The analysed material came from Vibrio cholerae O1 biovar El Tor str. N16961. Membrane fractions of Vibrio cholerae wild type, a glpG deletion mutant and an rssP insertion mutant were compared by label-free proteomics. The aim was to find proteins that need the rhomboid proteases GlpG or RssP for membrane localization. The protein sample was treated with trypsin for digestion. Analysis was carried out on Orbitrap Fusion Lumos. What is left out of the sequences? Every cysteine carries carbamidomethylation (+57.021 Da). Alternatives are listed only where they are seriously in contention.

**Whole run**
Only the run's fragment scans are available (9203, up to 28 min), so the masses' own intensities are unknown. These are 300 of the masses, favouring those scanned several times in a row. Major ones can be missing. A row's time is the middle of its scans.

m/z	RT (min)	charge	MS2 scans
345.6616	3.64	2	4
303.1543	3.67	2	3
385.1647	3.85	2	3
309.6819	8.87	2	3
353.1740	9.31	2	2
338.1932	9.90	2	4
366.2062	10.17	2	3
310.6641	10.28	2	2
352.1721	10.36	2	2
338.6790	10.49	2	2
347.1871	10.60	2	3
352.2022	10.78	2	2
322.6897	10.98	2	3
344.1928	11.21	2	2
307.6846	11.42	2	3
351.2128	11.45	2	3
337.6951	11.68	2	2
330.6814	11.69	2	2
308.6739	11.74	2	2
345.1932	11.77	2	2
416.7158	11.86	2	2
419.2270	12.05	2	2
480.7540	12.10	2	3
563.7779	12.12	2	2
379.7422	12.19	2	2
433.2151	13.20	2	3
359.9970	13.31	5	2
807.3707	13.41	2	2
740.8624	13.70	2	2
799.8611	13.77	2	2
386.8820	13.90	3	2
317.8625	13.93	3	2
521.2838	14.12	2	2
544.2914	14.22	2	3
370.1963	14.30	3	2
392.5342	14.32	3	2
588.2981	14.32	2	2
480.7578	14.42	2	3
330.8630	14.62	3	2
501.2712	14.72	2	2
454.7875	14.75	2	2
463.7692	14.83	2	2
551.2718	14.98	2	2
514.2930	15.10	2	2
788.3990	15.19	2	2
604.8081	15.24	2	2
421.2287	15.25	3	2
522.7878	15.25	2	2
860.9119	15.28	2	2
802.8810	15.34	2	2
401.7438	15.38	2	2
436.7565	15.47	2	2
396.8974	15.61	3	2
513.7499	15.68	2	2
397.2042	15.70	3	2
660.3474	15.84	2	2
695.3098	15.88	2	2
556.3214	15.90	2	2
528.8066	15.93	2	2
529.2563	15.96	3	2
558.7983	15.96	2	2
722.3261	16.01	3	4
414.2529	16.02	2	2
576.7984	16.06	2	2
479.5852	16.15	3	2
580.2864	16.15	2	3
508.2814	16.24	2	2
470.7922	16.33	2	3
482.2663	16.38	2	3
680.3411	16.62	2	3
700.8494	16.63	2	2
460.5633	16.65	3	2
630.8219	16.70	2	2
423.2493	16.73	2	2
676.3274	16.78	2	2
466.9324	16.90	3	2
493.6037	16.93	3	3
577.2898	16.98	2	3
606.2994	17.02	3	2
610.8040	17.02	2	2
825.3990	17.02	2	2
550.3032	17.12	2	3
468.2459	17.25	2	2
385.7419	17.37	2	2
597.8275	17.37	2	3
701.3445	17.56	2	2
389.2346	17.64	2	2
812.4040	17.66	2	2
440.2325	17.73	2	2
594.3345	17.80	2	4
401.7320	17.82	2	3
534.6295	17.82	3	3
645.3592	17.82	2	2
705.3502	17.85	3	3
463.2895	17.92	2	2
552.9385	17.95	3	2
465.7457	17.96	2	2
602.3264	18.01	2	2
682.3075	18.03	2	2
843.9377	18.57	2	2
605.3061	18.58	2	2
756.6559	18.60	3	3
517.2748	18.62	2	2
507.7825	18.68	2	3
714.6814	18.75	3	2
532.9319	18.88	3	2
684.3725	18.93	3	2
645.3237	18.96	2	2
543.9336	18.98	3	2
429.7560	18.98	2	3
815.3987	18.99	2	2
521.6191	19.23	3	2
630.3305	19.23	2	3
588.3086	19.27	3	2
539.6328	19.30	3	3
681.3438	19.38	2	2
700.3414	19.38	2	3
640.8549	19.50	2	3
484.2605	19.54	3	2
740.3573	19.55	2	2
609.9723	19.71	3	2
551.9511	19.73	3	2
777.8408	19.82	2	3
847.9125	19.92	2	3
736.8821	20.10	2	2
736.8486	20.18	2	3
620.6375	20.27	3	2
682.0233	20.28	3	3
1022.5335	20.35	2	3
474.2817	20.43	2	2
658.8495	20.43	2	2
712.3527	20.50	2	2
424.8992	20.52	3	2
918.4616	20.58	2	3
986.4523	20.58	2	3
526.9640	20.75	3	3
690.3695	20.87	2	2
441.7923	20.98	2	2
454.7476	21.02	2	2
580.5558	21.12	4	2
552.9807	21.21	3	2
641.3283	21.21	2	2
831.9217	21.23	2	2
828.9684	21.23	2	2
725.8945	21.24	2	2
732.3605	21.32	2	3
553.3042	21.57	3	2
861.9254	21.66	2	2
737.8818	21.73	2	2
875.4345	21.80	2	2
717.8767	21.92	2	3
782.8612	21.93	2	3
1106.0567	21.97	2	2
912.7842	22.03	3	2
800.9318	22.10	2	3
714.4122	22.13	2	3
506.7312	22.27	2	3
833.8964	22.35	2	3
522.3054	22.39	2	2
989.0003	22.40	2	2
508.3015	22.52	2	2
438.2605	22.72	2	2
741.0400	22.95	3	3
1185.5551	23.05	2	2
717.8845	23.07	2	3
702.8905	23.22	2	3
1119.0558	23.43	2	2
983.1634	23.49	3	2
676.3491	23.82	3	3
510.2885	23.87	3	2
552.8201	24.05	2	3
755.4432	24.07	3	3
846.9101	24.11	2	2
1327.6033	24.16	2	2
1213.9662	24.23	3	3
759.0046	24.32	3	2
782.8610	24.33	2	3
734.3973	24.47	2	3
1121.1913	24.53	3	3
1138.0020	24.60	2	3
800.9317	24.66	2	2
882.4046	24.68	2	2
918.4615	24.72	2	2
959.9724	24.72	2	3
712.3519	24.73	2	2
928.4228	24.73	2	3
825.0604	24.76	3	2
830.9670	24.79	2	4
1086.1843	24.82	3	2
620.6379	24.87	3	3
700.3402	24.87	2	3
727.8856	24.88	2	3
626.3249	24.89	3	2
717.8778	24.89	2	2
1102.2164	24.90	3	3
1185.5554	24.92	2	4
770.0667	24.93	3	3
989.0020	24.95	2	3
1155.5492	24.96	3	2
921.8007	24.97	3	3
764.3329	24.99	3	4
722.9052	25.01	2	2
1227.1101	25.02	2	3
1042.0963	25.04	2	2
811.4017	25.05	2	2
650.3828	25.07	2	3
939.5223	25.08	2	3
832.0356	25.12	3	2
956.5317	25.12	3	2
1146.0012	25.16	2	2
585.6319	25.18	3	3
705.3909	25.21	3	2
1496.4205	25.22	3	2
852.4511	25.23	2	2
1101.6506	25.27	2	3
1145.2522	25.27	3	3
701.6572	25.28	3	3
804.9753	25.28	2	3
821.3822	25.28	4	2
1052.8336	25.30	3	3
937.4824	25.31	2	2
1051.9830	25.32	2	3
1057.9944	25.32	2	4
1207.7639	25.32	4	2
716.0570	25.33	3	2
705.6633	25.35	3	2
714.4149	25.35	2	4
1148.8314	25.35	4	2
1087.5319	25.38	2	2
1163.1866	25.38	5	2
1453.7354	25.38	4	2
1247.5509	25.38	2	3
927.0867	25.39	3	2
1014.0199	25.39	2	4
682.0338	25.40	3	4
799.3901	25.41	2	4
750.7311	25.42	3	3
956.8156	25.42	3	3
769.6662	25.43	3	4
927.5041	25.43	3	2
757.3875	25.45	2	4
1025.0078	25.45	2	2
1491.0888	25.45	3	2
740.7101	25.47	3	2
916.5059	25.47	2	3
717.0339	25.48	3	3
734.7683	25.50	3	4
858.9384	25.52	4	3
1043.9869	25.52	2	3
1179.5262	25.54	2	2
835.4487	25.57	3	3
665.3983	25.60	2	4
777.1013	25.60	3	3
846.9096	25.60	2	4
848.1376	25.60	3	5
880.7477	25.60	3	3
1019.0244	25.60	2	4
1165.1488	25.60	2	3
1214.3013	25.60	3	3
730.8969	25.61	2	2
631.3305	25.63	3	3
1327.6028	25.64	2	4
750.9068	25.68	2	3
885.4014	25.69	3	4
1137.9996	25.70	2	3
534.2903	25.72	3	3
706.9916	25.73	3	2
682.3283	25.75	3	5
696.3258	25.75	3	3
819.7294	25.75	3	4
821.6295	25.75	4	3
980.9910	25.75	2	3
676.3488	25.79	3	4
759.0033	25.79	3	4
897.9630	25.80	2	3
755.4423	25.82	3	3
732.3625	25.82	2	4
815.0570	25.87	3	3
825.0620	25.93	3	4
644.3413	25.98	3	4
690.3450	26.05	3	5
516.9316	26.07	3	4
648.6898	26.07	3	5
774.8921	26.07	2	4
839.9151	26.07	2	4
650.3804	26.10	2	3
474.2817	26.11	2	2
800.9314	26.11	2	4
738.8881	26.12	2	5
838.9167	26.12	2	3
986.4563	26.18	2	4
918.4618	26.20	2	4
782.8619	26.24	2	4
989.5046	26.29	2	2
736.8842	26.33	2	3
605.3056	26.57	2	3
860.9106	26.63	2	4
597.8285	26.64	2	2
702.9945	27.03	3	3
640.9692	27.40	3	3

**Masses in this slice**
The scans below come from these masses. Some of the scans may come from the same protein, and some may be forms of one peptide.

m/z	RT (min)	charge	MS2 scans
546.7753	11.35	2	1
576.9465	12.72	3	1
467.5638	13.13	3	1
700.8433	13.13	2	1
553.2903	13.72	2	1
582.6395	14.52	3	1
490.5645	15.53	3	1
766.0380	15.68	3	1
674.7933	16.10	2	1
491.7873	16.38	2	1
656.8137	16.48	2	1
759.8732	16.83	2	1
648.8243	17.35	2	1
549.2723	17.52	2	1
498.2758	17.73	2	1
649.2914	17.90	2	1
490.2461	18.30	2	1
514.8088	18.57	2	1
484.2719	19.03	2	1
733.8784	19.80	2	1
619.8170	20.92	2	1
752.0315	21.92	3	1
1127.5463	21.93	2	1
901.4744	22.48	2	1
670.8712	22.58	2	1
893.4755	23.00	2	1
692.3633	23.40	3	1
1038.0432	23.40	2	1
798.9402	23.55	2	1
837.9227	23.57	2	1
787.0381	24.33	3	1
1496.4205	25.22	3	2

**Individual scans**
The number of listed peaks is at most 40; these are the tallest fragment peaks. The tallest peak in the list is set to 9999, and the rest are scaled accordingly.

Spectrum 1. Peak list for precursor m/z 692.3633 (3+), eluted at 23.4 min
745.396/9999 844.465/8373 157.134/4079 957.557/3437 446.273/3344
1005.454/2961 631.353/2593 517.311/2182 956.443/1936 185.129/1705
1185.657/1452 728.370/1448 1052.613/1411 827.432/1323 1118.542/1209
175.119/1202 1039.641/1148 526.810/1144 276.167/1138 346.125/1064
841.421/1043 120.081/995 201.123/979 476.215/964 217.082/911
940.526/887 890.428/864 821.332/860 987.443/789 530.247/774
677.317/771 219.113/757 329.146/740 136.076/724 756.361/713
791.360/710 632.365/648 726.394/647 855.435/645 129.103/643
Assignment: AITDEFGGVDILVNNAGITR [99%]
Source protein: 3-oxoacyl-[acyl-carrier-protein] reductase FabG (fabG, Q9KQH7)
Interpreted peaks:
m/z 120.081: F immonium
m/z 157.134: a2
m/z 175.119: y1
m/z 185.129: b2
m/z 217.082: int. TD
m/z 276.167: y2
m/z 329.146: int. GGVD
m/z 346.125: int. TDE
m/z 446.273: y4
m/z 517.311: y5
m/z 526.810: y10-H2O 2+
m/z 530.247: b5
m/z 631.353: y6
m/z 677.317: b6
m/z 728.370: y7-NH3
m/z 745.396: y7
m/z 791.360: b8
m/z 827.432: y8-NH3
m/z 844.465: y8
m/z 890.428: b9
m/z 940.526: y9-NH3
m/z 957.557: y9
m/z 987.443: b10-H2O
m/z 1005.454: b10
m/z 1052.613: y10-H2O
m/z 1118.542: b11
m/z 1185.657: y11

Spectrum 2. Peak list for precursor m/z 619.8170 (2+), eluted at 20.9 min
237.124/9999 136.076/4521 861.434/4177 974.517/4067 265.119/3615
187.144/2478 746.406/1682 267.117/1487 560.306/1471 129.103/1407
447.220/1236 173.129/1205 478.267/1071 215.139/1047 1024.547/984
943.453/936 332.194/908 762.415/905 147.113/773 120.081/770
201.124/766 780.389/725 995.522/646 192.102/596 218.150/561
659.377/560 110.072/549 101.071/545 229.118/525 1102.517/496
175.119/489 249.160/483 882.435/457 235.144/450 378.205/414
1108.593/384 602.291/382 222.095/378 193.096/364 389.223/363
Assignment: TYIDSVIDNAK [99%]
Source protein: Serine hydroxymethyltransferase 2 (glyA2, Q9KMP4)
Interpreted peaks:
m/z 129.103: y1-H2O
m/z 136.076: Y immonium
m/z 147.113: y1
m/z 201.124: y2-NH3
m/z 218.150: y2
m/z 229.118: int. ID
m/z 237.124: a2
m/z 265.119: b2
m/z 332.194: y3
m/z 378.205: b3
m/z 447.220: y4
m/z 560.306: y5
m/z 659.377: y6
m/z 746.406: y7
m/z 861.434: y8
m/z 974.517: y9

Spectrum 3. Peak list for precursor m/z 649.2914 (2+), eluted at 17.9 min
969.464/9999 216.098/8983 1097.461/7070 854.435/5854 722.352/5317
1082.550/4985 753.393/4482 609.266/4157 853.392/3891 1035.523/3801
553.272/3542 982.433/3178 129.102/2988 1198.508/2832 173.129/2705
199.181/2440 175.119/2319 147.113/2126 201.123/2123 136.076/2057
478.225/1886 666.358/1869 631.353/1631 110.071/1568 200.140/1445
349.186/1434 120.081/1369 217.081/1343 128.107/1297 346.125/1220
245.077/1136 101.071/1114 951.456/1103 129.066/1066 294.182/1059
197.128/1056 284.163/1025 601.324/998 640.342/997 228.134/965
Assignment: VTDEMLMESSR [99%]
Source protein: NAD-dependent malic enzyme (maeA, Q9KSR8)
Interpreted peaks:
m/z 173.129: a2
m/z 175.119: y1
m/z 201.123: b2
m/z 346.125: int. TDE
m/z 349.186: y3
m/z 478.225: y4
m/z 609.266: y5
m/z 722.352: y6
m/z 853.392: y7
m/z 982.433: y8
m/z 1097.461: y9
m/z 1198.508: y10

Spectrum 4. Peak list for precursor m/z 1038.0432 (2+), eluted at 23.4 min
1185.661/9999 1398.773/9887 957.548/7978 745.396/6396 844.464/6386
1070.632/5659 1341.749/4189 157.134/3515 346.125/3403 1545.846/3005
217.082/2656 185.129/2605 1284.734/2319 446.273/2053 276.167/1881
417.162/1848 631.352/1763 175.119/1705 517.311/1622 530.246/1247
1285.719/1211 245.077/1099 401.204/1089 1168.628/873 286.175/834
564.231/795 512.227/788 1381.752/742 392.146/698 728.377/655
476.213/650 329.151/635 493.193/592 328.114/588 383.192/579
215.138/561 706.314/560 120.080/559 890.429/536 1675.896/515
The same neutral mass as scan 1, in a different charge state and at about the same time. Recurring here: scan 1's y2, y4, y5, y6, y7, y8, y9 and y11.
Assignment: AITDEFGGVDILVNNAGITR [99%]
Source protein: 3-oxoacyl-[acyl-carrier-protein] reductase FabG (fabG, Q9KQH7)
Interpreted peaks:
m/z 120.080: F immonium
m/z 157.134: a2
m/z 175.119: y1
m/z 185.129: b2
m/z 215.138: int. IT
m/z 217.082: int. TD
m/z 245.077: int. DE
m/z 276.167: y2
m/z 286.175: b3
m/z 328.114: int. TDE-H2O
m/z 346.125: int. TDE
m/z 383.192: b4-H2O
m/z 392.146: int. DEF
m/z 401.204: b4
m/z 446.273: y4
m/z 493.193: int. TDEF
m/z 517.311: y5
m/z 530.246: b5
m/z 631.352: y6
m/z 728.377: y7-NH3
m/z 745.396: y7
m/z 844.464: y8
m/z 890.429: b9
m/z 957.548: y9
m/z 1070.632: y10
m/z 1168.628: y11-NH3
m/z 1185.661: y11
m/z 1284.734: y12
m/z 1341.749: y13
m/z 1381.752: y14-NH3
m/z 1398.773: y14
m/z 1545.846: y15

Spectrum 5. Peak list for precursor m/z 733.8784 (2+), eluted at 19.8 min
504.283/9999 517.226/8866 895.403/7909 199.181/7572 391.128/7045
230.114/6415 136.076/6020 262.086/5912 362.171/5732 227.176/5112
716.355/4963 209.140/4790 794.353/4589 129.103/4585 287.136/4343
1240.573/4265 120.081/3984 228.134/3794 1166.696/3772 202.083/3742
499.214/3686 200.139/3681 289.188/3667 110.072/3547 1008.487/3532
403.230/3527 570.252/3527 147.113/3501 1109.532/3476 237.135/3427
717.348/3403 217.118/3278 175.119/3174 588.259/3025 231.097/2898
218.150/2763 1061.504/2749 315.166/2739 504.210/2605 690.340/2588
Assignment: LIMTLTGGETDTSK [90%]
Source protein: Protoporphyrinogen IX dehydrogenase [quinone] (hemG, Q9KNI4)
Interpreted peaks:
m/z 129.103: y1-H2O
m/z 147.113: y1
m/z 199.181: a2
m/z 217.118: y2-NH3
m/z 227.176: b2
m/z 794.353: y8
m/z 895.403: y9
m/z 1008.487: y10
m/z 1109.532: y11
m/z 1240.573: y12

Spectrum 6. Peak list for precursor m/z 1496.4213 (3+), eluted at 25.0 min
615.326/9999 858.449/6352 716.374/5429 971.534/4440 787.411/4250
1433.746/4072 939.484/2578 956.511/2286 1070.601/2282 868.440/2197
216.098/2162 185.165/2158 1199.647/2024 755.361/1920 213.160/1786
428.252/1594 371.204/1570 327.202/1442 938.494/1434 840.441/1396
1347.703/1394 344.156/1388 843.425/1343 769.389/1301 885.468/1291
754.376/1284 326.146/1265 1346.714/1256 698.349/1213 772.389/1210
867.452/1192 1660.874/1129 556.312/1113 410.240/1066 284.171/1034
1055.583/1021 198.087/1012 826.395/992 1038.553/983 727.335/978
Assignment: unassigned

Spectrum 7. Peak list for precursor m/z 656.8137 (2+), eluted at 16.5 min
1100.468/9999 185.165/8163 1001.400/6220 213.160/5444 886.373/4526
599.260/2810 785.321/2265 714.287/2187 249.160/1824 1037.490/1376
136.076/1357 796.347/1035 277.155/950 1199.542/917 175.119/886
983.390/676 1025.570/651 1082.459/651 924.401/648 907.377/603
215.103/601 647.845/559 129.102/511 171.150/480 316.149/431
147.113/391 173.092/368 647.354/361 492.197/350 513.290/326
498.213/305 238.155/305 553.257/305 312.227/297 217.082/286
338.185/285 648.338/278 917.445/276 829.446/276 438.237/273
Assignment: IVVDTADTCYR [99%]
Source protein: Guanosine-3',5'-bis(diphosphate) 3'-pyrophosphohydrolase (spoT, Q9KNM2)
Interpreted peaks:
m/z 136.076: Y immonium
m/z 173.092: int. TA
m/z 175.119: y1
m/z 185.165: a2
m/z 213.160: b2
m/z 215.103: int. VD
m/z 217.082: int. DT
m/z 312.227: b3
m/z 316.149: int. VDT
m/z 338.185: y2
m/z 492.197: y8-H2O 2+
m/z 498.213: y3
m/z 599.260: y4
m/z 714.287: y5
m/z 785.321: y6
m/z 886.373: y7
m/z 983.390: y8-H2O
m/z 1001.400: y8
m/z 1082.459: y9-H2O
m/z 1100.468: y9
m/z 1199.542: y10

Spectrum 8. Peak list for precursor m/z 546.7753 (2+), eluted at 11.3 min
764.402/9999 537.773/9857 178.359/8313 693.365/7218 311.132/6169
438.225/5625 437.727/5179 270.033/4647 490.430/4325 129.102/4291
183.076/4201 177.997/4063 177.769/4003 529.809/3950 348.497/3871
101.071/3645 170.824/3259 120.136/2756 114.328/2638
Assignment: EAQAENFRK [90%]
Source protein: Guanosine-3',5'-bis(diphosphate) 3'-pyrophosphohydrolase (spoT, Q9KNM2)
Interpreted peaks:
m/z 101.071: Q immonium
m/z 129.102: y1-H2O
m/z 183.076: b2-H2O
m/z 311.132: b3-H2O
m/z 437.727: y7-H2O 2+
m/z 438.225: y7-NH3 2+
m/z 537.773: p-H2O 2+
m/z 693.365: y5
m/z 764.402: y6

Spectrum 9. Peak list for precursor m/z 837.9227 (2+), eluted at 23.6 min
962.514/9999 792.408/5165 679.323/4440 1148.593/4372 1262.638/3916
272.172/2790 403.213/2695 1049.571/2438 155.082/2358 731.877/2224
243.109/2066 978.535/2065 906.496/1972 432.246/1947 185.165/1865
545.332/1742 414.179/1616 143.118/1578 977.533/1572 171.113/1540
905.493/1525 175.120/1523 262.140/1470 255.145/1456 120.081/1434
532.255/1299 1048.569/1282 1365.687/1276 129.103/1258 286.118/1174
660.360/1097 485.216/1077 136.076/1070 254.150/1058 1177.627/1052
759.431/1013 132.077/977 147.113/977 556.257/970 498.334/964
Assignment: VANQNWGIIFEMPR [99%]
Source protein: Methyl-accepting chemotaxis protein (VC_1859, Q9KQY8)
Interpreted peaks:
m/z 120.081: F immonium
m/z 143.118: a2
m/z 171.113: b2
m/z 175.120: y1
m/z 243.109: int. NQ
m/z 255.145: y2-NH3
m/z 272.172: y2
m/z 403.213: y3
m/z 532.255: y4
m/z 679.323: y5
m/z 792.408: y6
m/z 905.493: y7
m/z 962.514: y8
m/z 1148.593: y9
m/z 1262.638: y10
Apparently also in the isolation window: VLPGMQAAFVDIGLDK/2 at m/z 837.45, with y1 147.113, y2 262.140, y4 432.246, y5 545.332, y6 660.360, y8 906.496, y9 977.533, y10 1048.569

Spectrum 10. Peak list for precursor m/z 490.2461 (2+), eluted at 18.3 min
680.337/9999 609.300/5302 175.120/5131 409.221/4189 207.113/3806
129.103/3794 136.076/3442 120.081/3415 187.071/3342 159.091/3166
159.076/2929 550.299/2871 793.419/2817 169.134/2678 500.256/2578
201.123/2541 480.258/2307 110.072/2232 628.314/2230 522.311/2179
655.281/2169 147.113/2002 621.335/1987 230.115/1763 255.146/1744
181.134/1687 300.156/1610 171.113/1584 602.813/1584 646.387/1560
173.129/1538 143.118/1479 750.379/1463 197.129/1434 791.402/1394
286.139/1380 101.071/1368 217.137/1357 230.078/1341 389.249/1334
Assignment: DALAESFAR [99%]
Source protein: DamX-related protein (VC_2627, Q9KNV3)
Interpreted peaks:
m/z 120.081: F immonium
m/z 159.076: a2
m/z 175.120: y1
m/z 187.071: b2
m/z 300.156: b3
m/z 480.258: y4
m/z 609.300: y5
m/z 680.337: y6
m/z 793.419: y7

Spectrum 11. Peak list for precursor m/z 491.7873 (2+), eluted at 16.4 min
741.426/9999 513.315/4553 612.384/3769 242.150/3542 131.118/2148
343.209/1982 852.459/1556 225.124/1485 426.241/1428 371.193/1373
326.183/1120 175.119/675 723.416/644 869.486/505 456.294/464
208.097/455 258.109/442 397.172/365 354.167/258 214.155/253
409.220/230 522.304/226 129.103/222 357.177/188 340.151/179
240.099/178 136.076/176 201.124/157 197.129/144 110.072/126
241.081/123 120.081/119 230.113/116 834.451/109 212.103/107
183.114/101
Assignment: LQEVGLPAR [99%]
Source protein: Guanosine-3',5'-bis(diphosphate) 3'-pyrophosphohydrolase (spoT, Q9KNM2)
Interpreted peaks:
m/z 175.119: y1
m/z 214.155: a2
m/z 225.124: b2-NH3
m/z 230.113: int. QE-CO
m/z 240.099: int. QE-H2O
m/z 242.150: b2
m/z 258.109: int. QE
m/z 326.183: y3-NH3
m/z 343.209: y3
m/z 354.167: b3-NH3
m/z 357.177: int. QEV
m/z 371.193: b3
m/z 426.241: y8-H2O 2+
m/z 456.294: y4
m/z 513.315: y5
m/z 612.384: y6
m/z 723.416: y7-H2O
m/z 741.426: y7
m/z 852.459: y8-NH3
m/z 869.486: y8

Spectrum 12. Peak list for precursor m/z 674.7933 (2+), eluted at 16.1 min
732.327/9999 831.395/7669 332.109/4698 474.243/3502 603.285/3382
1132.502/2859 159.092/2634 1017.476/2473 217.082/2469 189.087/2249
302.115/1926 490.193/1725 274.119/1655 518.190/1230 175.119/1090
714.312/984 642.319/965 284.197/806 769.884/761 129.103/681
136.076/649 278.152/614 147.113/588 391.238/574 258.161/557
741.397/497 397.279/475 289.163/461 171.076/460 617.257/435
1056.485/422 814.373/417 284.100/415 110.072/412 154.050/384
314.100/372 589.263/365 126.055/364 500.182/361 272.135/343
Assignment: SEDWVEEGQNR [99%]
Source protein: histidine kinase (VC_1521, Q9KRW3)
Interpreted peaks:
m/z 159.092: W immonium
m/z 175.119: y1
m/z 189.087: a2
m/z 217.082: b2
m/z 272.135: y2-NH3
m/z 274.119: int. DW-CO
m/z 289.163: y2
m/z 302.115: int. DW
m/z 314.100: b3-H2O
m/z 332.109: b3
m/z 474.243: y4
m/z 490.193: a4
m/z 500.182: b4-H2O
m/z 518.190: b4
m/z 589.263: a5
m/z 603.285: y5
m/z 617.257: b5
m/z 714.312: y6-H2O
m/z 732.327: y6
m/z 814.373: y7-NH3
m/z 831.395: y7
m/z 1017.476: y8
m/z 1132.502: y9

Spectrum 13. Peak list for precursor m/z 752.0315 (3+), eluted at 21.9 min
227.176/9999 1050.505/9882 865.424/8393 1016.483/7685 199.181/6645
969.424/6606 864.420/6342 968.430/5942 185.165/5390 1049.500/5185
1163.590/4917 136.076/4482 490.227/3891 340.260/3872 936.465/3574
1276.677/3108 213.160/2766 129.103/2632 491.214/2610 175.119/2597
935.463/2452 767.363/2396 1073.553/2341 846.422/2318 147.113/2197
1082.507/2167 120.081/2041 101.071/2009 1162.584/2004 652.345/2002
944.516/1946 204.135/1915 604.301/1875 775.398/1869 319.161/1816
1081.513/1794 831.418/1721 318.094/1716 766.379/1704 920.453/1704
Assignment: VIGTATSESGAQAISDYLGDNGK [90%]
Source protein: 3-oxoacyl-[acyl-carrier-protein] reductase FabG (fabG, Q9KQH7)
Interpreted peaks:
m/z 101.071: Q immonium
m/z 129.103: y1-H2O
m/z 136.076: Y immonium
m/z 147.113: y1
m/z 185.165: a2
m/z 204.135: y2
m/z 213.160: b2
m/z 490.227: y5
m/z 766.379: y7
m/z 846.422: b9
m/z 968.430: y9
m/z 1081.513: y10
m/z 1082.507: y10 isotope

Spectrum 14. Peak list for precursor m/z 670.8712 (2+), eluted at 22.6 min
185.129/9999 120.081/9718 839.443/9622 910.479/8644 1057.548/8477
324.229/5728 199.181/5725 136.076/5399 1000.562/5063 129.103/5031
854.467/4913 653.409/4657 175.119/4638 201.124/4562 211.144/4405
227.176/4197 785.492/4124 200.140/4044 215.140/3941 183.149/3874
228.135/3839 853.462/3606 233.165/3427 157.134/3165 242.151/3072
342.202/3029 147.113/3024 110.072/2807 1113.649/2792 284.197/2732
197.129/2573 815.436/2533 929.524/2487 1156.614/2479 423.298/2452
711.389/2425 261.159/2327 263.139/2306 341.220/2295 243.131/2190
Assignment: IAVFAGALYYPR [99%]
Source protein: Protoporphyrinogen IX dehydrogenase [quinone] (hemG, Q9KNI4)
Interpreted peaks:
m/z 120.081: F immonium
m/z 136.076: Y immonium
m/z 157.134: a2
m/z 175.119: y1
m/z 185.129: b2
m/z 242.151: int. GAL
m/z 284.197: b3
m/z 711.389: y5
m/z 839.443: y7
m/z 910.479: y8
m/z 1057.548: y9
m/z 1156.614: y10

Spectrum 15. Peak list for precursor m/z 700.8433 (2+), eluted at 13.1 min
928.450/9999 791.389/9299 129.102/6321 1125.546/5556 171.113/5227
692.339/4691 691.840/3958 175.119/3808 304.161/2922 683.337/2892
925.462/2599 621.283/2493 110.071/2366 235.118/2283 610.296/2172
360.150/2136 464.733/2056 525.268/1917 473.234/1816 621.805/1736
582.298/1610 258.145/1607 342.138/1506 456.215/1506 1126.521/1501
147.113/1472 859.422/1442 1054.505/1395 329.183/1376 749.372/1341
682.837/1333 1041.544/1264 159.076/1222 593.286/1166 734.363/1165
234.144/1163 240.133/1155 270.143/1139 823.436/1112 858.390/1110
Assignment: TGSNIHGLSTEER [99%]
Source protein: Guanosine-3',5'-bis(diphosphate) 3'-pyrophosphohydrolase (spoT, Q9KNM2)
Interpreted peaks:
m/z 110.071: H immonium
m/z 159.076: b2
m/z 171.113: int. GL
m/z 175.119: y1
m/z 240.133: int. GLS-H2O
m/z 258.145: int. GLS
m/z 304.161: y2
m/z 342.138: b4-H2O
m/z 360.150: b4
m/z 456.215: b5-NH3
m/z 464.733: y8 2+
m/z 473.234: b5
m/z 582.298: a6
m/z 610.296: b6
m/z 621.283: y5
m/z 621.805: y11 2+
m/z 691.840: p-H2O 2+
m/z 692.339: p-NH3 2+
m/z 734.363: y6
m/z 791.389: y7
m/z 928.450: y8
m/z 1041.544: y9

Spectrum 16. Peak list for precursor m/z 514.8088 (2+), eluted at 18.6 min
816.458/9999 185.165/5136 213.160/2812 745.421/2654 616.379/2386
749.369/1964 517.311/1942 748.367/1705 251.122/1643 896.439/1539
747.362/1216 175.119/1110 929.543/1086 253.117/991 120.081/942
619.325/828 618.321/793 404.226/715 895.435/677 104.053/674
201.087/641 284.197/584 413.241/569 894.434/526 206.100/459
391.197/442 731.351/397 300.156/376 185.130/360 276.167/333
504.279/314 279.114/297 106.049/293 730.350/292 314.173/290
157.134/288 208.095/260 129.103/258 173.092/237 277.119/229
Assignment: VLAEVLQTR [99%]
Source protein: Serine hydroxymethyltransferase 2 (glyA2, Q9KMP4)
Interpreted peaks:
m/z 157.134: int. LA-CO
m/z 173.092: int. AE-CO
m/z 175.119: y1
m/z 185.130: int. LA
m/z 185.165: a2
m/z 201.087: int. AE
m/z 213.160: b2
m/z 276.167: y2
m/z 284.197: b3
m/z 300.156: int. AEV
m/z 314.173: int. LAE
m/z 404.226: y3
m/z 413.241: b4
m/z 517.311: y4
m/z 616.379: y5
m/z 745.421: y6
m/z 816.458: y7
m/z 929.543: y8
Apparently also in the isolation window: MFENLTDR/2 at m/z 513.24, with y3 391.197, y4 504.279, y5 618.321, y6 747.362, y7 894.434

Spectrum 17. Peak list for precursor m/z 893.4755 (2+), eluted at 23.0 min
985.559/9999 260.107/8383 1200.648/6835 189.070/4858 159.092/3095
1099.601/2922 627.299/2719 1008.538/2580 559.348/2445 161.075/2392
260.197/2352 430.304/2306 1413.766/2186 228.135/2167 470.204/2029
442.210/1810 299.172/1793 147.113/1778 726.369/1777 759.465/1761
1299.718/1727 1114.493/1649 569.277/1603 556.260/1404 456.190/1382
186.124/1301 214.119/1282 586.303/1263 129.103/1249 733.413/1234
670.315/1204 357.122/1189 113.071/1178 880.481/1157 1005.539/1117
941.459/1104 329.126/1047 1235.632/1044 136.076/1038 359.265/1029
Assignment: GMALNVTNPESIEAVLK [99%]
Source protein: 3-oxoacyl-[acyl-carrier-protein] reductase FabG (fabG, Q9KQH7)
Interpreted peaks:
m/z 129.103: y1-H2O
m/z 147.113: y1
m/z 161.075: a2
m/z 186.124: int. NV-CO
m/z 189.070: b2
m/z 214.119: int. NV
m/z 228.135: int. LN
m/z 260.107: b3
m/z 260.197: y2
m/z 299.172: int. ALN
m/z 359.265: y3
m/z 430.304: y4
m/z 470.204: b5-NH3
m/z 556.260: int. PESIE
m/z 559.348: y5
m/z 569.277: b6-NH3
m/z 586.303: b6
m/z 627.299: int. PESIEA
m/z 759.465: y7
m/z 985.559: y9
m/z 1099.601: y10
m/z 1200.648: y11
m/z 1299.718: y12
m/z 1413.766: y13

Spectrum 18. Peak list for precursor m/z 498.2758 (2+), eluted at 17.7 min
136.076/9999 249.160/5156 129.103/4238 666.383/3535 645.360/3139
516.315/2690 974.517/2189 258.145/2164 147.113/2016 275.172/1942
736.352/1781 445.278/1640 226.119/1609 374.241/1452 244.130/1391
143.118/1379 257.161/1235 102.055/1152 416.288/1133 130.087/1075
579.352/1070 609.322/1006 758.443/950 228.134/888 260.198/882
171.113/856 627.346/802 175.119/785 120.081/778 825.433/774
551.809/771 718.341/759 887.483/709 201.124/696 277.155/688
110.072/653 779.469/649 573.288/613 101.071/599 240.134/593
Assignment: ESISYGVIK [99%]
Source protein: Fructose-bisphosphate aldolase (VC_0478, Q9KUN7)
Interpreted peaks:
m/z 102.055: a1
m/z 129.103: y1-H2O
m/z 130.087: y1-NH3
m/z 136.076: Y immonium
m/z 147.113: y1
m/z 260.198: y2
m/z 416.288: y4
m/z 579.352: y5
m/z 666.383: y6
m/z 718.341: b7-H2O
m/z 736.352: b7
m/z 779.469: y7
Apparently also in the isolation window: YIDKSEIEAAVQK/3 at m/z 498.60, with y2 275.172, b2 277.155, y3 374.241, y4 445.278, y5 516.315, y6 645.360, y7 758.443, y8 887.483, y9 974.517

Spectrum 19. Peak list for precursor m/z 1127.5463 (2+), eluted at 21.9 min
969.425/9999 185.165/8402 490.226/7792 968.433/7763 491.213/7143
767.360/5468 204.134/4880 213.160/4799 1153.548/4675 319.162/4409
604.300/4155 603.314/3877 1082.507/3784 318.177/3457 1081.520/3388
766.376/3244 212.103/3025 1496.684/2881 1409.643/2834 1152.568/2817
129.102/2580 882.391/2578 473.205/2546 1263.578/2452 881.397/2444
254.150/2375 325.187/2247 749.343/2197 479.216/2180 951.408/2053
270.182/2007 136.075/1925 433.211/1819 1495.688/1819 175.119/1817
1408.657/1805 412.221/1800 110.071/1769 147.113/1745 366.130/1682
The same neutral mass as scan 13, in a different charge state and at about the same time. Shared peaks include scan 13's b2, y1, y2, y5, y7, y9 and y10.
Assignment: VIGTATSESGAQAISDYLGDNGK [99%]
Source protein: 3-oxoacyl-[acyl-carrier-protein] reductase FabG (fabG, Q9KQH7)
Interpreted peaks:
m/z 129.102: y1-H2O
m/z 136.075: Y immonium
m/z 147.113: y1
m/z 185.165: a2
m/z 204.134: y2
m/z 213.160: b2
m/z 270.182: b3
m/z 318.177: y3
m/z 366.130: int. SDY
m/z 433.211: y4
m/z 473.205: y5-NH3
m/z 479.216: int. ISDY
m/z 490.226: y5
m/z 603.314: y6
m/z 749.343: y7-NH3
m/z 766.376: y7
m/z 881.397: y8
m/z 951.408: y9-NH3
m/z 968.433: y9
m/z 1081.520: y10
m/z 1152.568: y11
m/z 1263.578: y12-NH3
m/z 1408.657: y14
m/z 1495.688: y15
m/z 1496.684: y15 isotope

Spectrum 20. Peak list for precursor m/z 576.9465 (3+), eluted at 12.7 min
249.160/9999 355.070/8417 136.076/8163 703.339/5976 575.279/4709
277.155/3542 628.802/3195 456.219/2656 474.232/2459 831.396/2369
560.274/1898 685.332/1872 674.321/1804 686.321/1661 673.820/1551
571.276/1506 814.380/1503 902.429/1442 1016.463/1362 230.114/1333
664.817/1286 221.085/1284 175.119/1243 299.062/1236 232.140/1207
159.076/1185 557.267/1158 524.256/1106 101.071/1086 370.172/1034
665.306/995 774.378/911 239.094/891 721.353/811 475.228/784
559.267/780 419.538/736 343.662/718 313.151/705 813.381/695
Relative to scan 15, the neutral mass is about 328.15 Da heavier. The peaks in common include that scan's b2 and y1. Moved by the same mass, divided by the ion's charge: that scan's y8 2+ to 628.802 (y11 2+ here).
Assignment: TGSNIHGLSTEERDGR [99%]
Source protein: Guanosine-3',5'-bis(diphosphate) 3'-pyrophosphohydrolase (spoT, Q9KNM2)
Interpreted peaks:
m/z 159.076: b2
m/z 175.119: y1
m/z 232.140: y2
m/z 524.256: y14 3+
m/z 560.274: y10 2+
m/z 571.276: p-NH3 3+
m/z 628.802: y11 2+

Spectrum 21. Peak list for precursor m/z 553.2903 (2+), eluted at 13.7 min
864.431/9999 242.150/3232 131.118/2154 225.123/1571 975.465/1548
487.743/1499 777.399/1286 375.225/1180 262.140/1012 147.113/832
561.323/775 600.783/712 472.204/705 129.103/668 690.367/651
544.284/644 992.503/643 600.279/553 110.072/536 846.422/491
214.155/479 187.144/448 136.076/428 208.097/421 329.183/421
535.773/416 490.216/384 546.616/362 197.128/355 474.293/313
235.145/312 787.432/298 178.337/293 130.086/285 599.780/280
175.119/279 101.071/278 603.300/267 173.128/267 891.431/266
Assignment: LQSSESVIDK [99%]
Source protein: Methyl-accepting chemotaxis protein (VC_1859, Q9KQY8)
Interpreted peaks:
m/z 101.071: Q immonium
m/z 129.103: y1-H2O
m/z 130.086: y1-NH3
m/z 147.113: y1
m/z 214.155: a2
m/z 225.123: b2-NH3
m/z 242.150: b2
m/z 262.140: y2
m/z 329.183: b3
m/z 375.225: y3
m/z 474.293: y4
m/z 487.743: y9-H2O 2+
m/z 544.284: p-H2O 2+
m/z 561.323: y5
m/z 690.367: y6
m/z 777.399: y7
m/z 846.422: y8-H2O
m/z 864.431: y8
m/z 975.465: y9-NH3

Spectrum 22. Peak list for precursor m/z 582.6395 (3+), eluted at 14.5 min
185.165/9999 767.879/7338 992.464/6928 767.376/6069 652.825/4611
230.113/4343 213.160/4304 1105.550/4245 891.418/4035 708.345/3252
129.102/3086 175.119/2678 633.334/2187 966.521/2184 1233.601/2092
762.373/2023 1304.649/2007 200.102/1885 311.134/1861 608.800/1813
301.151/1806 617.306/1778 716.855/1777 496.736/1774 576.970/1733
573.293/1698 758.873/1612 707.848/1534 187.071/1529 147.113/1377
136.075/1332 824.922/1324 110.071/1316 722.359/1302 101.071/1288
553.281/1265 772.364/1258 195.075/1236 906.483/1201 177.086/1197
Assignment: VLTQAQLTEESNKER [99%]
Source protein: Methyl-accepting chemotaxis protein (VC_1859, Q9KQY8)
Interpreted peaks:
m/z 101.071: Q immonium
m/z 175.119: y1
m/z 185.165: a2
m/z 200.102: int. QA
m/z 213.160: b2
m/z 230.113: int. TQ
m/z 301.151: int. TQA
m/z 496.736: y8 2+
m/z 553.281: y9 2+
m/z 576.970: p-NH3 3+
m/z 608.800: y10-NH3 2+
m/z 617.306: y10 2+
m/z 633.334: y5
m/z 652.825: y11 2+
m/z 707.848: y12-H2O 2+
m/z 708.345: y12-NH3 2+
m/z 716.855: y12 2+
m/z 758.873: y13-NH3 2+
m/z 762.373: y6
m/z 767.376: y13 2+
m/z 767.879: y13 2+ isotope
m/z 891.418: y7
m/z 966.521: b9-H2O
m/z 992.464: y8
m/z 1105.550: y9
m/z 1233.601: y10
m/z 1304.649: y11

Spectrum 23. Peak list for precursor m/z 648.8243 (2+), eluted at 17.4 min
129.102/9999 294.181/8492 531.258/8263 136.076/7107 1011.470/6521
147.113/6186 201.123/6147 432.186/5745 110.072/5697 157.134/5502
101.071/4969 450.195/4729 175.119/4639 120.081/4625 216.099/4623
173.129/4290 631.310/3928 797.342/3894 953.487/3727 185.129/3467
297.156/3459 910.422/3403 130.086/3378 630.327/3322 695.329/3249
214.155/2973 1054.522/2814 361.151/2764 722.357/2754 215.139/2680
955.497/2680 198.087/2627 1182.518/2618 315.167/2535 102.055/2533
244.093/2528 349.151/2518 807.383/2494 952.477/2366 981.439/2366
Assignment: TAITISDQEYR [90%]
Source protein: Chemotaxis protein methyltransferase 1 (cheR1, Q9KQ06)
Interpreted peaks:
m/z 101.071: Q immonium
m/z 102.055: E immonium
m/z 136.076: Y immonium
m/z 175.119: y1
m/z 450.195: y3-NH3
m/z 797.342: y6
m/z 910.422: y7
m/z 1011.470: y8

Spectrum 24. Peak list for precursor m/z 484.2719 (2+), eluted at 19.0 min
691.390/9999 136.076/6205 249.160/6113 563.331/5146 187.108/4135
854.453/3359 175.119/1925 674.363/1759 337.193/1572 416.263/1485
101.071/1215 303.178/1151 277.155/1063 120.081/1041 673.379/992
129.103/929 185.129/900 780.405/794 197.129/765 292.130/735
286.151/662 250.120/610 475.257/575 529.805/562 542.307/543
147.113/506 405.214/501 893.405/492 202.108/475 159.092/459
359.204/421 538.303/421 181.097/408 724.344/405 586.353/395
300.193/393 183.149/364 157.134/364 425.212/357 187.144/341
Assignment: LYQFIQR [99%]
Source protein: Protoporphyrinogen IX dehydrogenase [quinone] (hemG, Q9KNI4)
Interpreted peaks:
m/z 101.071: Q immonium
m/z 120.081: F immonium
m/z 136.076: Y immonium
m/z 175.119: y1
m/z 249.160: a2
m/z 277.155: b2
m/z 286.151: y2-NH3
m/z 292.130: int. YQ
m/z 303.178: y2
m/z 405.214: b3
m/z 416.263: y3
m/z 563.331: y4
m/z 674.363: y5-NH3
m/z 691.390: y5
m/z 854.453: y6

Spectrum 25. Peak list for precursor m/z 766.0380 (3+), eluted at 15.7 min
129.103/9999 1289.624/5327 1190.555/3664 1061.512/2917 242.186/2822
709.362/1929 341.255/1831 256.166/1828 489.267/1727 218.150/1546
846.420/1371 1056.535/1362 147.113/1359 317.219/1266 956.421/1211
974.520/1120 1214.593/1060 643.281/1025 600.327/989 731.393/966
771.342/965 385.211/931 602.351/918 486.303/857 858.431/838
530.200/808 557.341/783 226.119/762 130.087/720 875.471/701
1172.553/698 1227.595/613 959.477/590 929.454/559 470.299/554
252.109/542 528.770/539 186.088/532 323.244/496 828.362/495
Assignment: NHDYLQGQIGNPTGEDAPNKK [99%]
Source protein: Fructose-bisphosphate aldolase (VC_0478, Q9KUN7)
Interpreted peaks:
m/z 129.103: y1-H2O
m/z 130.087: y1-NH3
m/z 147.113: y1
m/z 252.109: b2
m/z 486.303: y4
m/z 528.770: y10 2+
m/z 530.200: b4
m/z 557.341: y5
m/z 643.281: b5
m/z 771.342: b6
m/z 828.362: b7
m/z 858.431: y8
m/z 956.421: b8
m/z 959.477: y9
m/z 1056.535: y10
m/z 1227.595: y12
Apparently also in the isolation window: IKVESQDEIGDVAK/2 at m/z 765.91, with y2 218.150, b2 242.186, y3 317.219, b3 341.255, b4 470.299, y5 489.267, y6 602.351, y7 731.393, y8 846.420, b8 929.454, y10 1061.512, y11 1190.555, b11 1214.593, y12 1289.624

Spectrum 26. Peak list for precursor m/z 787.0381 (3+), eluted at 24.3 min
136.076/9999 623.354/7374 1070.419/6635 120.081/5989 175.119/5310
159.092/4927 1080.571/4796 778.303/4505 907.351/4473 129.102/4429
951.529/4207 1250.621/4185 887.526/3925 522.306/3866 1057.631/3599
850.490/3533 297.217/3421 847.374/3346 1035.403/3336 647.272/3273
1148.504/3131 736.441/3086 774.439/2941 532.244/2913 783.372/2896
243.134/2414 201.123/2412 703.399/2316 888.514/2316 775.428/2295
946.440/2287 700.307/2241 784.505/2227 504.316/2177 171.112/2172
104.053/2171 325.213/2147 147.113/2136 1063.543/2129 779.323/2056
Assignment: MKEEEWSDIMETNLTSIFR [99%]
Source protein: 3-oxoacyl-[acyl-carrier-protein] reductase FabG (fabG, Q9KQH7)
Interpreted peaks:
m/z 104.053: M immonium
m/z 120.081: F immonium
m/z 159.092: W immonium
m/z 175.119: y1
m/z 522.306: y4
m/z 623.354: y5
m/z 647.272: b5
m/z 736.441: y6
m/z 850.490: y7
m/z 951.529: y8
m/z 1035.403: b8
m/z 1063.543: y9-NH3
m/z 1080.571: y9
m/z 1148.504: b9
Apparently also in the isolation window: DENGVAVIAGLIDASK/2 at m/z 786.42, with y1 147.113, y7 703.399, y8 774.439, y9 887.526, y11 1057.631

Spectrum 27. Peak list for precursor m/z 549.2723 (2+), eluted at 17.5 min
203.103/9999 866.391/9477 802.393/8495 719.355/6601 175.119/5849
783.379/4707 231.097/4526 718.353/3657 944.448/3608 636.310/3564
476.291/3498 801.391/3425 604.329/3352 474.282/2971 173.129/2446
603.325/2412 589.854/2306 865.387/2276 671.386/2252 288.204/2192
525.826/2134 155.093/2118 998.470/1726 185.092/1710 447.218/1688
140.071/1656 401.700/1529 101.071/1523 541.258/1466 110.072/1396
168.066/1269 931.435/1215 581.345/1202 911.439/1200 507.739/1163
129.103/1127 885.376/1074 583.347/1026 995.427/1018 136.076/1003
Assignment: VSQFGEQFR [99%]
Source protein: Protoporphyrinogen IX dehydrogenase [quinone] (hemG, Q9KNI4)
Interpreted peaks:
m/z 101.071: Q immonium
m/z 175.119: y1
m/z 447.218: y7-H2O 2+
m/z 636.310: y5
m/z 783.379: y6
m/z 911.439: y7
m/z 998.470: y8
Apparently also in the isolation window: TEM(ox)DEWIR/2 at m/z 548.24, with b2 231.097, y2 288.204, y3 474.282, y4 603.325, y5 718.353, y6 865.387

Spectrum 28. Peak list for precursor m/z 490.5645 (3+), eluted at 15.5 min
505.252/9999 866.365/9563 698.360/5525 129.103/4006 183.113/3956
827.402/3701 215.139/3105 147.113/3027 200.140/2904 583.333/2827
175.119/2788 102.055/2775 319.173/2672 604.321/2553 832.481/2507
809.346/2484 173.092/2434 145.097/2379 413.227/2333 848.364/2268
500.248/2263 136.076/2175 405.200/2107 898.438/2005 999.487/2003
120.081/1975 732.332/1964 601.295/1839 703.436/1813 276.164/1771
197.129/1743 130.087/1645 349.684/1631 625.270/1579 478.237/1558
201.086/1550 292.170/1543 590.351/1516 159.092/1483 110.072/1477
Assignment: RVTDEMLM(ox)ESSR [90%]
Source protein: NAD-dependent malic enzyme (maeA, Q9KSR8)
Interpreted peaks:
m/z 102.055: E immonium
m/z 175.119: y1
m/z 601.295: b5
m/z 625.270: y5
m/z 732.332: b6
m/z 827.402: b7-H2O

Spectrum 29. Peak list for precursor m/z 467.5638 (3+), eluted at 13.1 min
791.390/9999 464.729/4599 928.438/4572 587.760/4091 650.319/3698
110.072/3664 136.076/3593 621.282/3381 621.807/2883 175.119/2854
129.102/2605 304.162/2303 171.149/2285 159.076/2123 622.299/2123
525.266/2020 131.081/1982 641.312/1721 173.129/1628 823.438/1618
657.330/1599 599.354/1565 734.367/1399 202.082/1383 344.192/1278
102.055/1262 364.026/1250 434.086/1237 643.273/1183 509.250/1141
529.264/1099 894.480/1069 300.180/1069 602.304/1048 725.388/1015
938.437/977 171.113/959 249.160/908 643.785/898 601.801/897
The same neutral mass as scan 15, in a different charge state and at about the same time. Shared peaks include scan 15's b2, y1, y2, y5, y6, y7, y8 2+ and y11 2+.
Assignment: TGSNIHGLSTEER [99%]
Source protein: Guanosine-3',5'-bis(diphosphate) 3'-pyrophosphohydrolase (spoT, Q9KNM2)
Interpreted peaks:
m/z 102.055: E immonium
m/z 110.072: H immonium
m/z 131.081: a2
m/z 159.076: b2
m/z 171.113: int. GL
m/z 175.119: y1
m/z 202.082: int. SN
m/z 304.162: y2
m/z 464.729: y8 2+
m/z 621.282: y5
m/z 621.807: y11 2+
m/z 641.312: y12-H2O 2+
m/z 650.319: y12 2+
m/z 734.367: y6
m/z 791.390: y7

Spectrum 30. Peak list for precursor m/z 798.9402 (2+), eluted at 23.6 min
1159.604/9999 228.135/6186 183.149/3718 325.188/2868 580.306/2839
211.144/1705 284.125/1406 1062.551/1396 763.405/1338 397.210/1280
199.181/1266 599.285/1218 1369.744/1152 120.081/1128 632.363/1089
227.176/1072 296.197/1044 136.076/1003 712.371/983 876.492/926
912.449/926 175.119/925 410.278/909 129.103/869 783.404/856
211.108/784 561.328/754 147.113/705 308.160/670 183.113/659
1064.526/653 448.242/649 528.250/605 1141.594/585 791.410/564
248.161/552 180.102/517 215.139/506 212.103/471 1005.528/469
Assignment: INPLPGEIMALAETK [99%]
Source protein: DamX-related protein (VC_2627, Q9KNV3)
Interpreted peaks:
m/z 129.103: y1-H2O
m/z 147.113: y1
m/z 183.149: int. PL-CO
m/z 211.108: b2-NH3
m/z 211.144: int. PL
m/z 212.103: int. NP
m/z 228.135: b2
m/z 248.161: y2
m/z 284.125: int. PGE
m/z 308.160: b3-NH3
m/z 325.188: b3
m/z 397.210: int. LPGE
m/z 448.242: y4
m/z 528.250: int. PGEIM
m/z 561.328: y5
m/z 580.306: y11 2+
m/z 599.285: int. PGEIMA
m/z 632.363: y6
m/z 763.405: y7
m/z 876.492: y8
m/z 1005.528: y9
m/z 1062.551: y10
m/z 1141.594: y11-H2O
m/z 1159.604: y11
m/z 1369.744: y13

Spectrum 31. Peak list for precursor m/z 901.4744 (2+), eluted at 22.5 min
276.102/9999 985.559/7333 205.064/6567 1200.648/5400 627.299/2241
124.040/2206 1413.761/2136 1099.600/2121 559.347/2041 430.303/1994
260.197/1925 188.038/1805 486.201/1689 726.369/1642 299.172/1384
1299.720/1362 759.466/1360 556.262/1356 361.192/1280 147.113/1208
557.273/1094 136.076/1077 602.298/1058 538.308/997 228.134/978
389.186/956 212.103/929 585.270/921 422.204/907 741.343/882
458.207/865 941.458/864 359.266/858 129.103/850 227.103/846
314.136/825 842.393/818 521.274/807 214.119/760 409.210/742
Compared with scan 17, this peptide measures about 16.00 Da heavier. The peaks in common include scan 17's y4, y5, y7, y9, y10, y11, y12 and y13. Moved by the same mass: scan 17's b2 to 205.064, b3 to 276.102, b6 to 602.298.
Assignment: GM(ox)ALNVTNPESIEAVLK [99%]
Source protein: 3-oxoacyl-[acyl-carrier-protein] reductase FabG (fabG, Q9KQH7)
Interpreted peaks:
m/z 129.103: y1-H2O
m/z 147.113: y1
m/z 205.064: b2
m/z 212.103: b3-CH4SO
m/z 214.119: int. NV
m/z 227.103: int. PE
m/z 228.134: int. LN
m/z 260.197: y2
m/z 276.102: b3
m/z 299.172: int. ALN
m/z 314.136: int. PES
m/z 359.266: y3
m/z 361.192: a4
m/z 389.186: b4
m/z 430.303: y4
m/z 486.201: b5-NH3
m/z 556.262: int. PESIE
m/z 559.347: y5
m/z 585.270: b6-NH3
m/z 602.298: b6
m/z 627.299: int. PESIEA
m/z 759.466: y7
m/z 985.559: y9
m/z 1099.600: y10
m/z 1200.648: y11
m/z 1299.720: y12
m/z 1413.761: y13

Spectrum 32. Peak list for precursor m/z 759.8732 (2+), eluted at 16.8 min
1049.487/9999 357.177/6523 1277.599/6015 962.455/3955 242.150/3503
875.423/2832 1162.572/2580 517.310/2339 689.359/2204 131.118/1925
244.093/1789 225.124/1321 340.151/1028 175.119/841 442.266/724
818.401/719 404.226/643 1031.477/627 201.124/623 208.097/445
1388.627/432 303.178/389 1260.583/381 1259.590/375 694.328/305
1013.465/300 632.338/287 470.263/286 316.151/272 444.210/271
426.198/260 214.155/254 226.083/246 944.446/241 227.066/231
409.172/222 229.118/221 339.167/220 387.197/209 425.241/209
Assignment: LQDISSGEGDLTQR [99%]
Source protein: Methyl-accepting chemotaxis protein (VC_1859, Q9KQY8)
Interpreted peaks:
m/z 175.119: y1
m/z 201.124: int. IS
m/z 214.155: a2
m/z 225.124: b2-NH3
m/z 229.118: int. DI
m/z 242.150: b2
m/z 244.093: int. QD
m/z 303.178: y2
m/z 316.151: int. DIS
m/z 339.167: b3-H2O
m/z 340.151: b3-NH3
m/z 357.177: b3
m/z 387.197: y3-NH3
m/z 404.226: y3
m/z 442.266: a4
m/z 444.210: int. QDIS
m/z 470.263: b4
m/z 517.310: y4
m/z 632.338: y5
m/z 689.359: y6
m/z 694.328: y13-H2O 2+
m/z 818.401: y7
m/z 875.423: y8
m/z 944.446: y9-H2O
m/z 962.455: y9
m/z 1031.477: y10-H2O
m/z 1049.487: y10
m/z 1162.572: y11
m/z 1259.590: y12-H2O
m/z 1260.583: y12-NH3
m/z 1277.599: y12
m/z 1388.627: y13-NH3

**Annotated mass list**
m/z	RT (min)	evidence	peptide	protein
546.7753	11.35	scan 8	EAQAENFRK	spoT
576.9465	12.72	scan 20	TGSNIHGLSTEERDGR	spoT
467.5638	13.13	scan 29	TGSNIHGLSTEER	spoT
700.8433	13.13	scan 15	TGSNIHGLSTEER	spoT
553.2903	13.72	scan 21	LQSSESVIDK	Methyl-accepting chemotaxis protein (Q9KQY8)
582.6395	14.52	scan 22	VLTQAQLTEESNKER	Methyl-accepting chemotaxis protein (Q9KQY8)
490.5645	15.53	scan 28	RVTDEMLM(ox)ESSR	maeA
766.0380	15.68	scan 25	NHDYLQGQIGNPTGEDAPNKK	Fructose-bisphosphate aldolase (Q9KUN7)
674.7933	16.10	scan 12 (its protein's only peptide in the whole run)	SEDWVEEGQNR	histidine kinase (Q9KRW3) (rests on one peptide)
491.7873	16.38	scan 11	LQEVGLPAR	spoT
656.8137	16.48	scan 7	IVVDTADTCYR	spoT
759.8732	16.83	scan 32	LQDISSGEGDLTQR	Methyl-accepting chemotaxis protein (Q9KQY8)
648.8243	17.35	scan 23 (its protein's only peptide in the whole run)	TAITISDQEYR	cheR1 (rests on one peptide)
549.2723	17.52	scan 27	VSQFGEQFR	hemG
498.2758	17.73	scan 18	ESISYGVIK	Fructose-bisphosphate aldolase (Q9KUN7)
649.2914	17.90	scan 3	VTDEMLMESSR	maeA
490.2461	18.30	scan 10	DALAESFAR	DamX-related protein (Q9KNV3)
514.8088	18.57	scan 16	VLAEVLQTR	glyA2
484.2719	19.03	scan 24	LYQFIQR	hemG
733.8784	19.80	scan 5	LIMTLTGGETDTSK	hemG
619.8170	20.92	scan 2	TYIDSVIDNAK	glyA2
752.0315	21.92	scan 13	VIGTATSESGAQAISDYLGDNGK	fabG
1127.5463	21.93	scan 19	VIGTATSESGAQAISDYLGDNGK	fabG
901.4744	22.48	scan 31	GM(ox)ALNVTNPESIEAVLK	fabG
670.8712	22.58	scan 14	IAVFAGALYYPR	hemG
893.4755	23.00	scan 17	GMALNVTNPESIEAVLK	fabG
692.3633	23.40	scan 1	AITDEFGGVDILVNNAGITR	fabG
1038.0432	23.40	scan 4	AITDEFGGVDILVNNAGITR	fabG
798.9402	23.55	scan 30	INPLPGEIMALAETK	DamX-related protein (Q9KNV3)
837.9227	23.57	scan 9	VANQNWGIIFEMPR	Methyl-accepting chemotaxis protein (Q9KQY8)
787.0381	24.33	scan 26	MKEEEWSDIMETNLTSIFR	fabG
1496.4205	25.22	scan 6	no label	-

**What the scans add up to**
- Scans 1, 4, 13, 17, 19, 26 and 31: 4 peptides of 3-oxoacyl-[acyl-carrier-protein] reductase FabG (fabG, Q9KQH7). These scans cover residues 32-91 and 98-116 of its 244 residues.
- Scans 2 and 16: 2 peptides of Serine hydroxymethyltransferase 2 (glyA2, Q9KMP4). These scans cover residues 299-318 of its 435 residues.
- Scans 3 and 28: 2 peptides of NAD-dependent malic enzyme (maeA, Q9KSR8). These scans cover residues 478-489 of its 562 residues.
- Scans 5, 14, 24 and 27: 4 peptides of Protoporphyrinogen IX dehydrogenase [quinone] (hemG, Q9KNI4). These scans cover residues 64-70, 119-130, 141-154 and 164-172 of its 174 residues.
- Scans 7, 8, 11, 15, 20 and 29: 5 peptides of Guanosine-3',5'-bis(diphosphate) 3'-pyrophosphohydrolase (spoT, Q9KNM2). These scans cover residues 113-121, 224-232, 265-275 and 653-668 of its 705 residues.
- Scans 9, 21, 22 and 32: 4 peptides of Methyl-accepting chemotaxis protein (VC_1859, Q9KQY8). These scans cover residues 42-51, 170-184, 316-329 and 387-400 of its 706 residues.
- Scans 10 and 30: 2 peptides of DamX-related protein (VC_2627, Q9KNV3). These scans cover residues 89-97 and 205-219 of its 491 residues.
- Scans 18 and 25: 2 peptides of Fructose-bisphosphate aldolase (VC_0478, Q9KUN7). These scans cover residues 276-284 and 306-326 of its 358 residues.